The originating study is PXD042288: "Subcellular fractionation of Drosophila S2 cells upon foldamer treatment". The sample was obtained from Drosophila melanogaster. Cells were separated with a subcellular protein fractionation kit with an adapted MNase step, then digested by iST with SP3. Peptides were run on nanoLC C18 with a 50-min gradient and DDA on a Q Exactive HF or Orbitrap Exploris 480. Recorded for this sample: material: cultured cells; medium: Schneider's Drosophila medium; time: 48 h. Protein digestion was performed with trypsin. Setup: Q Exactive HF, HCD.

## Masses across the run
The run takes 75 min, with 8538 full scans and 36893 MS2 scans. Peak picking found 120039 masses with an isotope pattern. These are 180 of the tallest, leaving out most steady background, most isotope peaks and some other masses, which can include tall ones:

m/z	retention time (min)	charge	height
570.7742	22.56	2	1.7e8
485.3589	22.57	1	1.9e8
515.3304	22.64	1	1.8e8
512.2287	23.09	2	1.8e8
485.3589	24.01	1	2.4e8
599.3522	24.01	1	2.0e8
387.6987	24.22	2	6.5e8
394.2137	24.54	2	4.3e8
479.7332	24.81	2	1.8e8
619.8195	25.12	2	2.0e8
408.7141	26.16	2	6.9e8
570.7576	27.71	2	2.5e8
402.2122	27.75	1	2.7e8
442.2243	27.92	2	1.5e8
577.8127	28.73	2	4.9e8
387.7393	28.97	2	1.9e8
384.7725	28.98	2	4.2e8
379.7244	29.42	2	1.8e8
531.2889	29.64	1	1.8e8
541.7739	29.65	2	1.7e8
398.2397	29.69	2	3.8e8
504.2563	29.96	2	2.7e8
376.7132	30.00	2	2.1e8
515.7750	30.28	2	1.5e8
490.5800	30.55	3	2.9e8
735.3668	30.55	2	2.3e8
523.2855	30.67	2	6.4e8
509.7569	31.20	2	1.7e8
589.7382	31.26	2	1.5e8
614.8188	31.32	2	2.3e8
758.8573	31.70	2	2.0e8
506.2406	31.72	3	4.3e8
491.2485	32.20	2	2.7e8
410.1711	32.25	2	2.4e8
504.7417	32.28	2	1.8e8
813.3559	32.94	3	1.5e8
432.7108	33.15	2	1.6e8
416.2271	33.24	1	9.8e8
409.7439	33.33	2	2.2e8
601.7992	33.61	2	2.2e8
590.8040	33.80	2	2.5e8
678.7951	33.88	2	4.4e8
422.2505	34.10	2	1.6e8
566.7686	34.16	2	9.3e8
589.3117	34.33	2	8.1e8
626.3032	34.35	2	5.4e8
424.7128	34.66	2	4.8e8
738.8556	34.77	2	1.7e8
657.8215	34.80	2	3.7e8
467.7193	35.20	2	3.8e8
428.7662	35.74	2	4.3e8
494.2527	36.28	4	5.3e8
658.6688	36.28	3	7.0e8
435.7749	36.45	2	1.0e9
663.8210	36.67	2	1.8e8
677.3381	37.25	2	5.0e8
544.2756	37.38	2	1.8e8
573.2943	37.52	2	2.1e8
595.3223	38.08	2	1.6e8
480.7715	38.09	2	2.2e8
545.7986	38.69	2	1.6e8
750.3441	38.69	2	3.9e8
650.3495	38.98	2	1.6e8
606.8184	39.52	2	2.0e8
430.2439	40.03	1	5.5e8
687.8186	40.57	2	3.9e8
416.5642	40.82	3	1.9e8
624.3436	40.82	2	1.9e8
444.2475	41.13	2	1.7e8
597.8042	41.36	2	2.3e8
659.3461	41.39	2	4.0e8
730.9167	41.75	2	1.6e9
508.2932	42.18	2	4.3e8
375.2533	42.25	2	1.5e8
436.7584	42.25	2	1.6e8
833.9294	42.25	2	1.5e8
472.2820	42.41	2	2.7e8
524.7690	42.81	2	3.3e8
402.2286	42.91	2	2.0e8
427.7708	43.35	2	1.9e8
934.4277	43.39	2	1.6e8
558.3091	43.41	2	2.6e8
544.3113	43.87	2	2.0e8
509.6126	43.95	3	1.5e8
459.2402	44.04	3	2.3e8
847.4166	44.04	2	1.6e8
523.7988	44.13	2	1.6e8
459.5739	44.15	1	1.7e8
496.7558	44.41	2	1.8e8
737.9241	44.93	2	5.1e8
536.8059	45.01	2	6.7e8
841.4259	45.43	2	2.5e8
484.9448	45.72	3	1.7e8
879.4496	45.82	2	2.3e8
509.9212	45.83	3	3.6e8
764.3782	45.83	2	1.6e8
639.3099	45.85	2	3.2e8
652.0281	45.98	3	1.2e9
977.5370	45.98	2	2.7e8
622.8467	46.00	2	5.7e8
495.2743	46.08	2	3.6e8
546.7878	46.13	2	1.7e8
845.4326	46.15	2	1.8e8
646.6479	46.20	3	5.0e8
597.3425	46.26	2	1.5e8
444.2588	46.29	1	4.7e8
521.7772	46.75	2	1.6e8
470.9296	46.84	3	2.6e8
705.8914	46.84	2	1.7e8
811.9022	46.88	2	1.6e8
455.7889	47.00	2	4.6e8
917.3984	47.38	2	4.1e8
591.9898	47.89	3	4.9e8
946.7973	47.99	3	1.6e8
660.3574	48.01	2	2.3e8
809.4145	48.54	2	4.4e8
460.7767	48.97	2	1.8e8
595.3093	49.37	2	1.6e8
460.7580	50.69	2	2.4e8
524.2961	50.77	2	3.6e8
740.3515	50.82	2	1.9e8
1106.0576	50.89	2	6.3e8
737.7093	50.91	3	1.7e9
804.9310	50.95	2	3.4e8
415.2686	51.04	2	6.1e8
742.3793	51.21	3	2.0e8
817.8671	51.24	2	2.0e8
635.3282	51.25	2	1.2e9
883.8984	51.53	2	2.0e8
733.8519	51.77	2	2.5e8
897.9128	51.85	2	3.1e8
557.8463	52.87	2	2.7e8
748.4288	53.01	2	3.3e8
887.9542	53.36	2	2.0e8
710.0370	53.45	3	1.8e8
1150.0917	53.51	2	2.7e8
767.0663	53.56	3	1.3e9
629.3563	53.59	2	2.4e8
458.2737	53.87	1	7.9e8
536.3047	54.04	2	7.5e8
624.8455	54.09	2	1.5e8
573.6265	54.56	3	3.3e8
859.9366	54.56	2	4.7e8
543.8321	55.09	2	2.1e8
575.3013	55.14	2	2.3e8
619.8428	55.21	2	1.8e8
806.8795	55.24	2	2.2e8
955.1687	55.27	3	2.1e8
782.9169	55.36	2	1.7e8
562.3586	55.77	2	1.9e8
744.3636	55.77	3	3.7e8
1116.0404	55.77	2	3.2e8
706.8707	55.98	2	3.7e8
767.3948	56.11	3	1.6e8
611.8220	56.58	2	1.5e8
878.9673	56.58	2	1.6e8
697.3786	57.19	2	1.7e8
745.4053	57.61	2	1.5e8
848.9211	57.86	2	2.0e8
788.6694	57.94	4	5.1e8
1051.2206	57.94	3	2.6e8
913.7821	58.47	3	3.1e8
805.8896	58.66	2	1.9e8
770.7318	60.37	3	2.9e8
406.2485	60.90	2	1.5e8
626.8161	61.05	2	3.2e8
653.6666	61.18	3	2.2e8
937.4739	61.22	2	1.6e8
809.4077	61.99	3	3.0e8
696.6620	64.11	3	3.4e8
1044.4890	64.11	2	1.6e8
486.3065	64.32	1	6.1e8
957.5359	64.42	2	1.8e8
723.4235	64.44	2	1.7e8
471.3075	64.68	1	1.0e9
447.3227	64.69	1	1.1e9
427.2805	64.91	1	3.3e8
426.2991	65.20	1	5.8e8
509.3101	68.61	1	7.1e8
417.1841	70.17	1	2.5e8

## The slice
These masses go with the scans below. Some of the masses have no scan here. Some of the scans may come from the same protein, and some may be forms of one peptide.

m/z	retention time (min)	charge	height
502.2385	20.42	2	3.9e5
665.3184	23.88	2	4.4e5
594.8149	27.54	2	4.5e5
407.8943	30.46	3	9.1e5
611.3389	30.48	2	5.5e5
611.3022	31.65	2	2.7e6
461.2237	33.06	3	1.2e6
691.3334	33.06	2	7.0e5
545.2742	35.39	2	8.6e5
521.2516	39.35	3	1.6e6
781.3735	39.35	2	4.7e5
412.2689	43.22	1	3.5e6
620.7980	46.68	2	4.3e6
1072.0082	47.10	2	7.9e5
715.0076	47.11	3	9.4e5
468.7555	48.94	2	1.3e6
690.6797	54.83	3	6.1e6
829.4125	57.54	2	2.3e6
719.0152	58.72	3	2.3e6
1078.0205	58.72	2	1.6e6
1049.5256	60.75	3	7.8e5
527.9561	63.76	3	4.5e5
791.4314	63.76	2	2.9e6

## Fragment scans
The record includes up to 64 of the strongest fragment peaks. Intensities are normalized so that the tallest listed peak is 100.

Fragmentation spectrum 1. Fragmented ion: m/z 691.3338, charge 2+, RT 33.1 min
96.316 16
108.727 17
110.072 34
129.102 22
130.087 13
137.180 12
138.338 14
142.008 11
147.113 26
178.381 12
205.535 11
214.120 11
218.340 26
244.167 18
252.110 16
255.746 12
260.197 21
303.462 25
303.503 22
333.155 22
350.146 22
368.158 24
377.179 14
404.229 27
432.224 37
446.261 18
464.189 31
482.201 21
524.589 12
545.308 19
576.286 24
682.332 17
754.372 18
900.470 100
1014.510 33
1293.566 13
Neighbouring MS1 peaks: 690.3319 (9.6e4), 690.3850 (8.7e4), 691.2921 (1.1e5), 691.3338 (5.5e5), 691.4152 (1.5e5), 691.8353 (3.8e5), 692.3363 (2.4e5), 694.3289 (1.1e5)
Ions assigned:
| m/z | ion |
|---|---|
| 147.113 | y1 +K |
| 446.261 | y4 +LAD |
| 900.470 | y8 |
| 1014.510 | y9 +N |
| 576.286 | y10++ +H |
| 368.158 | b3 +ETH |
| 482.201 | b4 +N |
| 129.102 | y1-H2O |
| 130.087 | y1-NH3 |
| 350.146 | b3-H2O |
| 464.189 | b4-H2O |
| 682.332 | precursor-H2O++ |
| 252.110 | HN internal |
| 110.072 | imm(H) |
Call: ETHNPELDLADK
Reliability: 0.90
Protein: Ras suppressor protein 1 (ics, Q9V428)

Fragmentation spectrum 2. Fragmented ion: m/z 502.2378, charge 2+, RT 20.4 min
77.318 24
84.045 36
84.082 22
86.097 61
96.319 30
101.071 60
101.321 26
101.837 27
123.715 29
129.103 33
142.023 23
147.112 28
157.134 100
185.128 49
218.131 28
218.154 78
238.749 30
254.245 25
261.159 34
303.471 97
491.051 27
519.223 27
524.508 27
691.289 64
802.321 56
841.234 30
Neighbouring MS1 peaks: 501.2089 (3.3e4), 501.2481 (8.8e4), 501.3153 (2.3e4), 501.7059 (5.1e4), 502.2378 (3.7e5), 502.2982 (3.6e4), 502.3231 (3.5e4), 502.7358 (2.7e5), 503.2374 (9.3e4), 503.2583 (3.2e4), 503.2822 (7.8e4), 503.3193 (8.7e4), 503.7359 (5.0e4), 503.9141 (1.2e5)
Ions assigned:
| m/z | ion |
|---|---|
| 147.112 | y1 +K |
| 261.159 | y2 +N |
| 691.289 | y6 |
| 185.128 | b2 +AL |
| 129.103 | y1-H2O |
| 802.321 | y7-NH3 |
| 157.134 | a2 |
| 84.045 | imm(E-H2O) |
| 84.082 | imm(K-NH3) |
| 86.097 | imm(L/I) |
| 101.071 | imm(Q) |
Call: ALQGDEENK
Reliability: 0.99
Protein: E3 SUMO-protein ligase RanBP2 (Nup358, A0A0B4K7J2)

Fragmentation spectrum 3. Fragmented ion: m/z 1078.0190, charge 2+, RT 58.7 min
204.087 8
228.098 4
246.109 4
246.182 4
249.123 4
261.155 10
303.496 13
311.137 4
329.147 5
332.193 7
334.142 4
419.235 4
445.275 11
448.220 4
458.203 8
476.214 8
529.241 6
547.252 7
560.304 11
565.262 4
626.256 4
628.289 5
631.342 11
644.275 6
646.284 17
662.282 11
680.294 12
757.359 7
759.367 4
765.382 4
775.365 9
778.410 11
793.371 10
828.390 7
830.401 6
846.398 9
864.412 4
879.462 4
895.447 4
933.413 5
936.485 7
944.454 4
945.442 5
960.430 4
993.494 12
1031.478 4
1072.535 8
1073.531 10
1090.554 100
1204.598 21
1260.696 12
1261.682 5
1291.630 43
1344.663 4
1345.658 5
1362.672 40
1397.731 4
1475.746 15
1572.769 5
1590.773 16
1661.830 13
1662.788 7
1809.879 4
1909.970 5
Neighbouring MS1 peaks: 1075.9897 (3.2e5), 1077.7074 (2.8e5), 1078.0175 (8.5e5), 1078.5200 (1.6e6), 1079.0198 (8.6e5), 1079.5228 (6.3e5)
Ions assigned:
| m/z | ion |
|---|---|
| 261.155 | y2 +NK |
| 332.193 | y3 +A |
| 445.275 | y4 +L |
| 560.304 | y5 +D |
| 631.342 | y6 +A |
| 778.410 | y7 +F |
| 879.462 | y8 +T |
| 936.485 | y9 +G |
| 993.494 | y10 +G |
| 1090.554 | y11 +P |
| 1204.598 | y12 +N |
| 1291.630 | y13 +S |
| 1362.672 | y14 +A |
| 1475.746 | y15 +L |
| 1590.773 | y16 +D |
| 1661.830 | y17 +A |
| 246.109 | b3 +TGS |
| 565.262 | b6 +TFA |
| 680.294 | b7 +D |
| 793.371 | b8 +L |
| 864.412 | b9 +A |
| 1072.535 | y11-H2O |
| 1073.531 | y11-NH3 |
| 1344.663 | y14-H2O |
| 1345.658 | y14-NH3 |
| 1572.769 | y16-H2O |
| 228.098 | b3-H2O |
| 329.147 | b4-H2O |
| 476.214 | b5-H2O |
| 547.252 | b6-H2O |
| 662.282 | b7-H2O |
| 775.365 | b8-H2O |
| 846.398 | b9-H2O |
| 765.382 | a8 |
| 249.123 | TF internal |
| 334.142 | FAD internal |
Call: TGSTFADLASNPGGTFADLANK
Reliability: 0.99
Protein: E3 SUMO-protein ligase RanBP2 (Nup358, A0A0B4K7J2)

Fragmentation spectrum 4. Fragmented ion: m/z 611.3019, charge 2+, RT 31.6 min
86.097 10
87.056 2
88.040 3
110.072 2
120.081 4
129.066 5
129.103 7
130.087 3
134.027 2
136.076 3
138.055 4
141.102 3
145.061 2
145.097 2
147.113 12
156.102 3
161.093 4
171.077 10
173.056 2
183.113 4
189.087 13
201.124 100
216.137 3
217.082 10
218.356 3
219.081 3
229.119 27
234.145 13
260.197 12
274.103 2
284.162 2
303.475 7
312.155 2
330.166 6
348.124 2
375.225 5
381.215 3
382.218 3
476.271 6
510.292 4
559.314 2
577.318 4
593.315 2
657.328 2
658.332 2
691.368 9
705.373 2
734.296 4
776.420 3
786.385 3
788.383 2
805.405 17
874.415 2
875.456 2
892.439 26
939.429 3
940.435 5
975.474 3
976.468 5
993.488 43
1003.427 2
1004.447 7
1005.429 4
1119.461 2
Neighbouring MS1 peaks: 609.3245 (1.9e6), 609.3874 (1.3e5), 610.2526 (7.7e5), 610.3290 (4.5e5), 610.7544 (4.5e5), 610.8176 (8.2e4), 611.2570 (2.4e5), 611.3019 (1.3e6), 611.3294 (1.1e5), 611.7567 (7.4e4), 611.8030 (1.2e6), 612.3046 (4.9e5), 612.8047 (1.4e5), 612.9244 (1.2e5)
Ions assigned:
| m/z | ion |
|---|---|
| 147.113 | y1 +K |
| 260.197 | y2 +L |
| 375.225 | y3 +D |
| 476.271 | y4 +T |
| 577.318 | y5 +T |
| 691.368 | y6 +N |
| 805.405 | y7 +N |
| 892.439 | y8 +S |
| 993.488 | y9 +T |
| 229.119 | b2 +DI |
| 330.166 | b3 +T |
| 129.103 | y1-H2O |
| 130.087 | y1-NH3 |
| 559.314 | y5-H2O |
| 788.383 | y7-NH3 |
| 975.474 | y9-H2O |
| 976.468 | y9-NH3 |
| 312.155 | b3-H2O |
| 88.040 | a1 |
| 201.124 | a2 |
| 161.093 | TS-CO internal |
| 171.077 | TS-H2O internal |
| 189.087 | TS internal |
| 217.082 | TD internal |
| 86.097 | imm(L/I) |
| 87.056 | imm(N) |
Call: DITSNNTTDLK
Reliability: 0.99
Protein: E3 SUMO-protein ligase RanBP2 (Nup358, A0A0B4K7J2)

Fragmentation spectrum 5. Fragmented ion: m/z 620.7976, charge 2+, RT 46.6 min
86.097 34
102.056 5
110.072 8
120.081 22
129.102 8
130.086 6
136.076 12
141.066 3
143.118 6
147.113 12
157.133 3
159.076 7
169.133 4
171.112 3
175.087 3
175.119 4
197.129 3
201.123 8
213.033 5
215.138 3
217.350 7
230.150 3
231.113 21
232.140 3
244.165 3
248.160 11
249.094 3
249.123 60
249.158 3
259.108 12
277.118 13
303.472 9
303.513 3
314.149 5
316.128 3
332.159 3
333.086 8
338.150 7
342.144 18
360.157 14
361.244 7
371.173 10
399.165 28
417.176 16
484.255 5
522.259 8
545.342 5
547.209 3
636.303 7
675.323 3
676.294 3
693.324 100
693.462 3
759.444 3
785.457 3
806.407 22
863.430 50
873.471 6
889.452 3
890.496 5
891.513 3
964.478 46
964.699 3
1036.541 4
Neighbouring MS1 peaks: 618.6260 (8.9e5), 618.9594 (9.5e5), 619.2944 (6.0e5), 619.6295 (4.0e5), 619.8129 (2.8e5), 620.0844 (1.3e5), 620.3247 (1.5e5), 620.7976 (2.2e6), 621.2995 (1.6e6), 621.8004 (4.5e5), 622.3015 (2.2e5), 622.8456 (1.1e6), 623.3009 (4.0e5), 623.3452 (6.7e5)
Ions assigned:
| m/z | ion |
|---|---|
| 147.113 | y1 +K |
| 248.160 | y2 +T |
| 361.244 | y3 +L |
| 522.259 | y4 +C[+58.0055] |
| 636.303 | y5 +N |
| 693.324 | y6 +G |
| 806.407 | y7 +L |
| 863.430 | y8 +G |
| 964.478 | y9 +T |
| 277.118 | b2 +EF |
| 129.102 | y1-H2O |
| 130.086 | y1-NH3 |
| 230.150 | y2-H2O |
| 676.294 | y6-NH3 |
| 259.108 | b2-H2O |
| 360.157 | b3-H2O |
| 417.176 | b4-H2O |
| 102.056 | a1 |
| 249.123 | a2 |
| 141.066 | TG-H2O internal |
| 143.118 | GL-CO internal |
| 159.076 | TG internal |
| 171.112 | GL internal |
| 197.129 | LT-H2O internal |
| 215.138 | LT internal |
| 333.086 | GNC[+58.0055] internal |
| 86.097 | imm(L/I) |
| 120.081 | imm(F) |
Call: EFTGLGNC[+58.0055]LTK
Reliability: 0.90
Protein: ADP,ATP carrier protein (sesB, Q26365)

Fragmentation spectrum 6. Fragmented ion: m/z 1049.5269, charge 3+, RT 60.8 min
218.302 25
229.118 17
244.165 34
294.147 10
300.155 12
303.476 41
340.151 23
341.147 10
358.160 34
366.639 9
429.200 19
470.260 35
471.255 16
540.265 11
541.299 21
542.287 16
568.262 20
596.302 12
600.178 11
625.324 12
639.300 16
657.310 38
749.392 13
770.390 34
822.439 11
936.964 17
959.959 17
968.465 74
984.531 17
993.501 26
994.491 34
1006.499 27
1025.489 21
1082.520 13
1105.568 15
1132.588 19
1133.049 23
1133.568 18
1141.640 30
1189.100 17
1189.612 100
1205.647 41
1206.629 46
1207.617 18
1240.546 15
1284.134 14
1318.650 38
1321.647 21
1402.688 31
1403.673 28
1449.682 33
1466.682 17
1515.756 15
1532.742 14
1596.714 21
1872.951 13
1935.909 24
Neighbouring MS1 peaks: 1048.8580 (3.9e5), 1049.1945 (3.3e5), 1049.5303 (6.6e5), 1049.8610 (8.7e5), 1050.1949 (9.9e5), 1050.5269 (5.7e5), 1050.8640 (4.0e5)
Ions assigned:
| m/z | ion |
|---|---|
| 244.165 | y2 +PK |
| 470.260 | y4 +PE |
| 541.299 | y5 +A |
| 749.392 | y7 +HA |
| 1006.499 | y9 +EQ |
| 1105.568 | y10 +V |
| 1206.629 | y11 +T |
| 1321.647 | y12 +D |
| 1449.682 | y13 +Q |
| 1596.714 | y14 +M[Oxidation] |
| 1935.909 | y17 +PEL |
| 968.465 | y17++ |
| 1025.489 | y18++ +N |
| 1189.100 | y21++ +LTL |
| 229.118 | b2 +EV |
| 358.160 | b3 +E |
| 657.310 | b6 +LDA |
| 770.390 | b7 +I |
| 984.531 | b9 +LT |
| 1532.742 | y14-CH4SO |
| 959.959 | y17-NH3++ |
| 340.151 | b3-H2O |
| 568.262 | b5-H2O |
| 639.300 | b6-H2O |
| 300.155 | LDA internal |
| 341.147 | NPE internal |
| 429.200 | ELDA internal |
Call: EVELDAILTLNPELM[Oxidation]QDTVEQHAAPEPK
Reliability: 0.99
Protein: Kinesin-like protein Klp10A (Klp10A, Q960Z0)

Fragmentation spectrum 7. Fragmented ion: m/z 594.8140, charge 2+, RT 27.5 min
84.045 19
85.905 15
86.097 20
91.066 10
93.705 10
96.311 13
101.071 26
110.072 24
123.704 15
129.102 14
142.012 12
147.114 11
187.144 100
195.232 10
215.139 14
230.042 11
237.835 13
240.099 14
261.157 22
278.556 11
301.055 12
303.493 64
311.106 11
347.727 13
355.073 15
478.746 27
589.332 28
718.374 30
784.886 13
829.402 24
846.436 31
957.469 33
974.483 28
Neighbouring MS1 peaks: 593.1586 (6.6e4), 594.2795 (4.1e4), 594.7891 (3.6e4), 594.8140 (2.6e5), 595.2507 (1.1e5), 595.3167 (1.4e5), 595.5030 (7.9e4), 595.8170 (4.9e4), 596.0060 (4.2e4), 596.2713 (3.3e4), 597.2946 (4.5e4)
Ions assigned:
| m/z | ion |
|---|---|
| 147.114 | y1 +K |
| 261.157 | y2 +N |
| 589.332 | y5 +SQL |
| 718.374 | y6 +E |
| 846.436 | y7 +Q |
| 974.483 | y8 +Q |
| 215.139 | b2 +TL |
| 129.102 | y1-H2O |
| 829.402 | y7-NH3 |
| 957.469 | y8-NH3 |
| 478.746 | y8-H2O++ |
| 187.144 | a2 |
| 84.045 | imm(E-H2O) |
| 86.097 | imm(L/I) |
| 101.071 | imm(Q) |
Call: TLQQESQLNK
Reliability: 0.99
Protein: E3 SUMO-protein ligase RanBP2 (Nup358, A0A0B4K7J2)

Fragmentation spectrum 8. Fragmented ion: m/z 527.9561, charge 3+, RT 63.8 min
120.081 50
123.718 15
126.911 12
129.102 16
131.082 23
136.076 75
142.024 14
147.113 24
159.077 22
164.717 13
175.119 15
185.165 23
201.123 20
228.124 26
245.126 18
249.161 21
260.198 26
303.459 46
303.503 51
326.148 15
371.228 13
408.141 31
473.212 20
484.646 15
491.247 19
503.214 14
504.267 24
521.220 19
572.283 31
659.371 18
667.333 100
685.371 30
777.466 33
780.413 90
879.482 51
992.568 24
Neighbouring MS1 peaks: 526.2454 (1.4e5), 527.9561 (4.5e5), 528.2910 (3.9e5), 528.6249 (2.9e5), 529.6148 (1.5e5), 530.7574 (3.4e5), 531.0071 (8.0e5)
Ions assigned:
| m/z | ion |
|---|---|
| 147.113 | y1 +K |
| 260.198 | y2 +I |
| 504.267 | y4 +DE |
| 667.333 | y5 +Y |
| 780.413 | y6 +L |
| 879.482 | y7 +V |
| 992.568 | y8 +L |
| 159.077 | b2 +GT |
| 129.102 | y1-H2O |
| 371.228 | y3-H2O |
| 326.148 | b5-H2O |
| 473.212 | b6-H2O |
| 572.283 | b7-H2O |
| 685.371 | b8-H2O |
| 131.082 | a2 |
| 408.141 | YDE internal |
| 491.247 | VLYD internal |
| 120.081 | imm(F) |
| 136.076 | imm(Y) |
Call: GTGGAFVLVLYDEIK
Reliability: 0.99
Protein: ADP,ATP carrier protein (sesB, Q26365)

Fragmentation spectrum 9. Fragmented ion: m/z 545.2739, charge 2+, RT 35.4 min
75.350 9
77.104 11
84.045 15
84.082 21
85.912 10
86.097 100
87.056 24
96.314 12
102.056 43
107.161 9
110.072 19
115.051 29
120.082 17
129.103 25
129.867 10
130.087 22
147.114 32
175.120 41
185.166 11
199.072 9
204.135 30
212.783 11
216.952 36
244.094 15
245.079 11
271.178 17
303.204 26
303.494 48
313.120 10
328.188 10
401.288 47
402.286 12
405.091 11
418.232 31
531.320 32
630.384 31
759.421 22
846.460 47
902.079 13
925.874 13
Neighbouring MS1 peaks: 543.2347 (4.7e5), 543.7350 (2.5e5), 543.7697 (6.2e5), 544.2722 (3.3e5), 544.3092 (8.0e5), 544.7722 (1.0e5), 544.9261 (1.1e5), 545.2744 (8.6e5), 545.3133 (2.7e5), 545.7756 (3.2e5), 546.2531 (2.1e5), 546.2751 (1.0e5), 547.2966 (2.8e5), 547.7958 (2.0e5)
Ions assigned:
| m/z | ion |
|---|---|
| 147.114 | y1 +K |
| 204.135 | y2 +G |
| 303.204 | y3 +V |
| 418.232 | y4 +D |
| 531.320 | y5 +L |
| 630.384 | y6 +V |
| 759.421 | y7 +E |
| 846.460 | y8 +S |
| 115.051 | b2 +GG |
| 244.094 | b3 +E |
| 129.103 | y1-H2O |
| 130.087 | y1-NH3 |
| 313.120 | b4-H2O |
| 87.056 | a2 |
| 328.188 | VLD internal |
| 84.045 | imm(E-H2O) |
| 84.082 | imm(K-NH3) |
| 86.097 | imm(L/I) |
| 102.056 | imm(E) |
Call: GGESEVLDVGK
Reliability: 0.99
Protein: E3 SUMO-protein ligase RanBP2 (Nup358, A0A0B4K7J2)

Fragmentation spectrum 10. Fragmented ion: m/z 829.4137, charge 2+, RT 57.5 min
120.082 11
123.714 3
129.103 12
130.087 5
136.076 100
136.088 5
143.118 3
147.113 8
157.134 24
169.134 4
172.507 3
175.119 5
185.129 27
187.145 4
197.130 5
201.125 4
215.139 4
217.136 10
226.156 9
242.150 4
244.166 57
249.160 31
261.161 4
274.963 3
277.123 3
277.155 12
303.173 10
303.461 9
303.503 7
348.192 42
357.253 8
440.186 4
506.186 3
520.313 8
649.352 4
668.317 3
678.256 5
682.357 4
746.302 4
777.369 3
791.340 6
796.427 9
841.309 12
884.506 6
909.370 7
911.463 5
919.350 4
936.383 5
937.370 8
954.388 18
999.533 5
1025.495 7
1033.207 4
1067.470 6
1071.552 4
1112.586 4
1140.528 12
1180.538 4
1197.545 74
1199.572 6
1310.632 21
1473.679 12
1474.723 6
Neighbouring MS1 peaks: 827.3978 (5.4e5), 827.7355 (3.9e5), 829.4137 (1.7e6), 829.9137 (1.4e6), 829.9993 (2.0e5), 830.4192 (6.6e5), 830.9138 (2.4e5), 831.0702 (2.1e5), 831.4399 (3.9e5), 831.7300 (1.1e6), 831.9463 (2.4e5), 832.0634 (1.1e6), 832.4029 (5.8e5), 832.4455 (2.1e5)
Ions assigned:
| m/z | ion |
|---|---|
| 147.113 | y1 +K |
| 244.166 | y2 +P |
| 357.253 | y3 +I |
| 520.313 | y4 +Y |
| 649.352 | y5 +E |
| 796.427 | y6 +F |
| 911.463 | y7 +D |
| 1025.495 | y8 +N |
| 1140.528 | y9 +D |
| 1197.545 | y10 +G |
| 1310.632 | y11 +L |
| 1473.679 | y12 +Y |
| 185.129 | b2 +AL |
| 348.192 | b3 +Y |
| 129.103 | y1-H2O |
| 130.087 | y1-NH3 |
| 226.156 | y2-H2O |
| 157.134 | a2 |
| 249.160 | LY-CO internal |
| 277.155 | LY internal |
| 440.186 | FEY internal |
| 506.186 | NDFE internal |
| 120.082 | imm(F) |
| 136.076 | imm(Y) |
Call: ALYLGDNDFEYIPK
Reliability: 0.99
Protein: Ras suppressor protein 1 (ics, Q9V428)

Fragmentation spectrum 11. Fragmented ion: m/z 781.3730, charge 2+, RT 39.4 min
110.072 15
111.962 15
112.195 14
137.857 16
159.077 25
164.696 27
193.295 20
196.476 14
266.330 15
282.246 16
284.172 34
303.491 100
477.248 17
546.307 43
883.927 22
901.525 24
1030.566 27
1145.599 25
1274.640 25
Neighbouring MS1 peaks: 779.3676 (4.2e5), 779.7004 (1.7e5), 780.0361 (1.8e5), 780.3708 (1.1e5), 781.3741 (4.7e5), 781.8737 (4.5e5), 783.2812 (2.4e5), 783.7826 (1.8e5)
Ions assigned:
| m/z | ion |
|---|---|
| 284.172 | y2 +HK |
| 546.307 | y4 +YV |
| 901.525 | y7 +ELL |
| 1030.566 | y8 +E |
| 1145.599 | y9 +D |
| 1274.640 | y10 +E |
| 159.077 | b2 +TG |
| 110.072 | imm(H) |
Call: TGEEDEELLYVHK
Reliability: 0.99
Protein: E3 SUMO-protein ligase RanBP2 (Nup358, A0A0B4K7J2)

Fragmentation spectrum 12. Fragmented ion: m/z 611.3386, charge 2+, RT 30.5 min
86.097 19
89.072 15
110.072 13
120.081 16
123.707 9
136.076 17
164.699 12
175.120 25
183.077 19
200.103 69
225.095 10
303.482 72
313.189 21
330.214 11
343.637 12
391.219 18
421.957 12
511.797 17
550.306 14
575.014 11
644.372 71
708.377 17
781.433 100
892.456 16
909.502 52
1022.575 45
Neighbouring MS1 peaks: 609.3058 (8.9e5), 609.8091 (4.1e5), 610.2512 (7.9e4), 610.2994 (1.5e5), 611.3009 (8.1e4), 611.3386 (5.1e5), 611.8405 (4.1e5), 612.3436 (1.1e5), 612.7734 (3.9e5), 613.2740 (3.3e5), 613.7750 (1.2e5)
Ions assigned:
| m/z | ion |
|---|---|
| 175.120 | y1 +R |
| 644.372 | y6 |
| 781.433 | y7 +H |
| 391.219 | y7++ |
| 909.502 | y8 +Q |
| 1022.575 | y9 +L |
| 511.797 | y9++ |
| 200.103 | b2 +AQ |
| 313.189 | b3 +L |
| 892.456 | y8-NH3 |
| 183.077 | b2-NH3 |
| 86.097 | imm(L/I) |
| 110.072 | imm(H) |
Call: AQLQHGLEAVR
Reliability: 0.99
Protein: E3 SUMO-protein ligase RanBP2 (Nup358, A0A0B4K7J2)

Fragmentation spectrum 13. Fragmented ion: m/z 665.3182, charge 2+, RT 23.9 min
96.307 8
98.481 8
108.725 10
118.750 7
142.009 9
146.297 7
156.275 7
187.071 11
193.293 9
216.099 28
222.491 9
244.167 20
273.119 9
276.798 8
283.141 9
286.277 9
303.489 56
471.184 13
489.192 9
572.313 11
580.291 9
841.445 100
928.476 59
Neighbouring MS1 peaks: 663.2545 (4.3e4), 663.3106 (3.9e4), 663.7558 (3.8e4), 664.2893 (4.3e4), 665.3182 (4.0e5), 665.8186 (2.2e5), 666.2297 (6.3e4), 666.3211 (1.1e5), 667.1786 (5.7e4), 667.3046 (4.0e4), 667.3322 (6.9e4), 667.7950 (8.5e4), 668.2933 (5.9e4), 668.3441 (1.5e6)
Ions assigned:
| m/z | ion |
|---|---|
| 244.167 | y2 +PK |
| 572.313 | y5 +QEA |
| 841.445 | y8 +PAT |
| 928.476 | y9 +S |
| 187.071 | b2 +AD |
| 489.192 | b5 +SQS |
| 471.184 | b5-H2O |
| 216.099 | SQ internal |
Call: ADSQSPATQEAPK
Reliability: 0.90
Protein: E3 SUMO-protein ligase RanBP2 (Nup358, A0A0B4K7J2)

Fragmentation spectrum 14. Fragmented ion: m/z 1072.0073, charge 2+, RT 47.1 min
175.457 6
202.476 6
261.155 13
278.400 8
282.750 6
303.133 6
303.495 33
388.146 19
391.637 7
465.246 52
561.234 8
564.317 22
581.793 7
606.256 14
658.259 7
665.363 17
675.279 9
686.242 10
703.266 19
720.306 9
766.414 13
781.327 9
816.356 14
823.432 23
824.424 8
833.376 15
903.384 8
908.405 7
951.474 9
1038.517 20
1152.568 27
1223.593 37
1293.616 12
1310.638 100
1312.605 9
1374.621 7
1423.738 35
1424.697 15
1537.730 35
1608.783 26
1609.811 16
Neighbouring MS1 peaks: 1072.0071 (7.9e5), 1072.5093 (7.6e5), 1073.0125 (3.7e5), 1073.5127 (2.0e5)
Ions assigned:
| m/z | ion |
|---|---|
| 261.155 | y2 +NK |
| 465.246 | y4 +GF |
| 564.317 | y5 +V |
| 665.363 | y6 +T |
| 766.414 | y7 +T |
| 823.432 | y8 +G |
| 951.474 | y9 +Q |
| 1038.517 | y10 +S |
| 1152.568 | y11 +N |
| 1223.593 | y12 +A |
| 1310.638 | y13 +S |
| 1423.738 | y14 +L |
| 1537.730 | y15 +N |
| 1608.783 | y16 +A |
| 388.146 | b4 |
| 606.256 | b6 +FA |
| 720.306 | b7 +N |
| 833.376 | b8 +L |
| 1293.616 | y13-NH3 |
| 703.266 | b7-NH3 |
| 816.356 | b8-NH3 |
| 903.384 | b9-NH3 |
Call: TGNDFANLSANSQGTTVGFNK
Reliability: 0.99
Protein: E3 SUMO-protein ligase RanBP2 (Nup358, A0A0B4K7J2)

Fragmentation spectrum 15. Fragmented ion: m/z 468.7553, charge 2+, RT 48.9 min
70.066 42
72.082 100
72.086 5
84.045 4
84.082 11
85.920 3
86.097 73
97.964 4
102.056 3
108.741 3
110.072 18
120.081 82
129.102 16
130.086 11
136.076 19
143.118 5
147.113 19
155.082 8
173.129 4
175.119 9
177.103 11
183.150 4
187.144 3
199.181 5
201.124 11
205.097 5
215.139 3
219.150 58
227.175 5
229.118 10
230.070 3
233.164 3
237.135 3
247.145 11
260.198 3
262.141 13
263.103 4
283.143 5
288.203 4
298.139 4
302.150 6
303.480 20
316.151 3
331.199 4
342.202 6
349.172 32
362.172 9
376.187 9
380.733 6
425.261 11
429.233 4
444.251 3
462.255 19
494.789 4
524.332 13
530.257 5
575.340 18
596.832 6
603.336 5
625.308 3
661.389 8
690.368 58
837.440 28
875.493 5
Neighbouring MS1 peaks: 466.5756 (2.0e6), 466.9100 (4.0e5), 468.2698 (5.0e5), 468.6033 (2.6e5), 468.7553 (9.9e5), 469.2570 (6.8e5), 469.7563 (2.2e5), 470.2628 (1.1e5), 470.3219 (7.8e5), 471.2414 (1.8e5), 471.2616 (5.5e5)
Ions assigned:
| m/z | ion |
|---|---|
| 147.113 | y1 +K |
| 262.141 | y2 +D |
| 349.172 | y3 +S |
| 462.255 | y4 +L |
| 575.340 | y5 +L |
| 690.368 | y6 +D |
| 837.440 | y7 +F |
| 247.145 | b2 +VF |
| 362.172 | b3 +D |
| 129.102 | y1-H2O |
| 130.086 | y1-NH3 |
| 219.150 | a2 |
| 173.129 | LS-CO internal |
| 199.181 | LL-CO internal |
| 201.124 | LS internal |
| 227.175 | LL internal |
| 229.118 | DL internal |
| 263.103 | FD internal |
| 298.139 | LSD-H2O internal |
| 316.151 | LSD internal |
| 342.202 | DLL internal |
| 376.187 | FDL internal |
| 429.233 | DLLS internal |
| 72.082 | imm(V) |
| 84.082 | imm(K-NH3) |
| 86.097 | imm(L/I) |
| 120.081 | imm(F) |
Call: VFDLLSDK
Reliability: 0.99
Protein: Kinesin-like protein Klp10A (Klp10A, Q960Z0)

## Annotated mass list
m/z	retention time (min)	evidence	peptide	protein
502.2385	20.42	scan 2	ALQGDEENK	Nup358
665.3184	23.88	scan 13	ADSQSPATQEAPK	Nup358
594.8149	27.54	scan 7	TLQQESQLNK	Nup358
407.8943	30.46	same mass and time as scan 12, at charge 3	AQLQHGLEAVR	Nup358
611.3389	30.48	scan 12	AQLQHGLEAVR	Nup358
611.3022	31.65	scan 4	DITSNNTTDLK	Nup358
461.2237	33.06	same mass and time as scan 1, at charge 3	ETHNPELDLADK	ics
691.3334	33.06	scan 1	ETHNPELDLADK	ics
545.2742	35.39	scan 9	GGESEVLDVGK	Nup358
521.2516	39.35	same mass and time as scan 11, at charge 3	TGEEDEELLYVHK	Nup358
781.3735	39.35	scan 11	TGEEDEELLYVHK	Nup358
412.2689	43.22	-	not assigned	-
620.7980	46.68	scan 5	EFTGLGNC[+58.0055]LTK	sesB
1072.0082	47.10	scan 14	TGNDFANLSANSQGTTVGFNK	Nup358
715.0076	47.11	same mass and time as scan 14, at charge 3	TGNDFANLSANSQGTTVGFNK	Nup358
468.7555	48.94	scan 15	VFDLLSDK	Klp10A
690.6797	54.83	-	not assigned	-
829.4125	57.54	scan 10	ALYLGDNDFEYIPK	ics
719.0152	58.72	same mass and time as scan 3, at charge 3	TGSTFADLASNPGGTFADLANK	Nup358
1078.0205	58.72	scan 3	TGSTFADLASNPGGTFADLANK	Nup358
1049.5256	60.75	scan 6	EVELDAILTLNPELM[Oxidation]QDTVEQHAAPEPK	Klp10A
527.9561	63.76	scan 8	GTGGAFVLVLYDEIK	sesB
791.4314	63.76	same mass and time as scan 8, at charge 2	GTGGAFVLVLYDEIK	sesB

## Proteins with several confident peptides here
- Scans 1 and 10: 2 peptides of Ras suppressor protein 1 (ics, Q9V428). These scans cover residues 24-35 and 148-161 of its 283 residues.
- Scans 2, 3, 4, 7, 9, 11, 12, 13 and 14: 9 peptides of E3 SUMO-protein ligase RanBP2 (Nup358, A0A0B4K7J2). These scans cover residues 622-632, 1581-1590, 2034-2046, 2183-2193, 2337-2349, 2439-2449, 2472-2514 and 2699-2707 of its 2718 residues.
- Scans 5 and 8: 2 peptides of ADP,ATP carrier protein (sesB, Q26365). These scans cover residues 167-177 and 295-309 of its 312 residues.
- Scans 6 and 15: 2 peptides of Kinesin-like protein Klp10A (Klp10A, Q960Z0). These scans cover residues 48-75 and 429-436 of its 805 residues.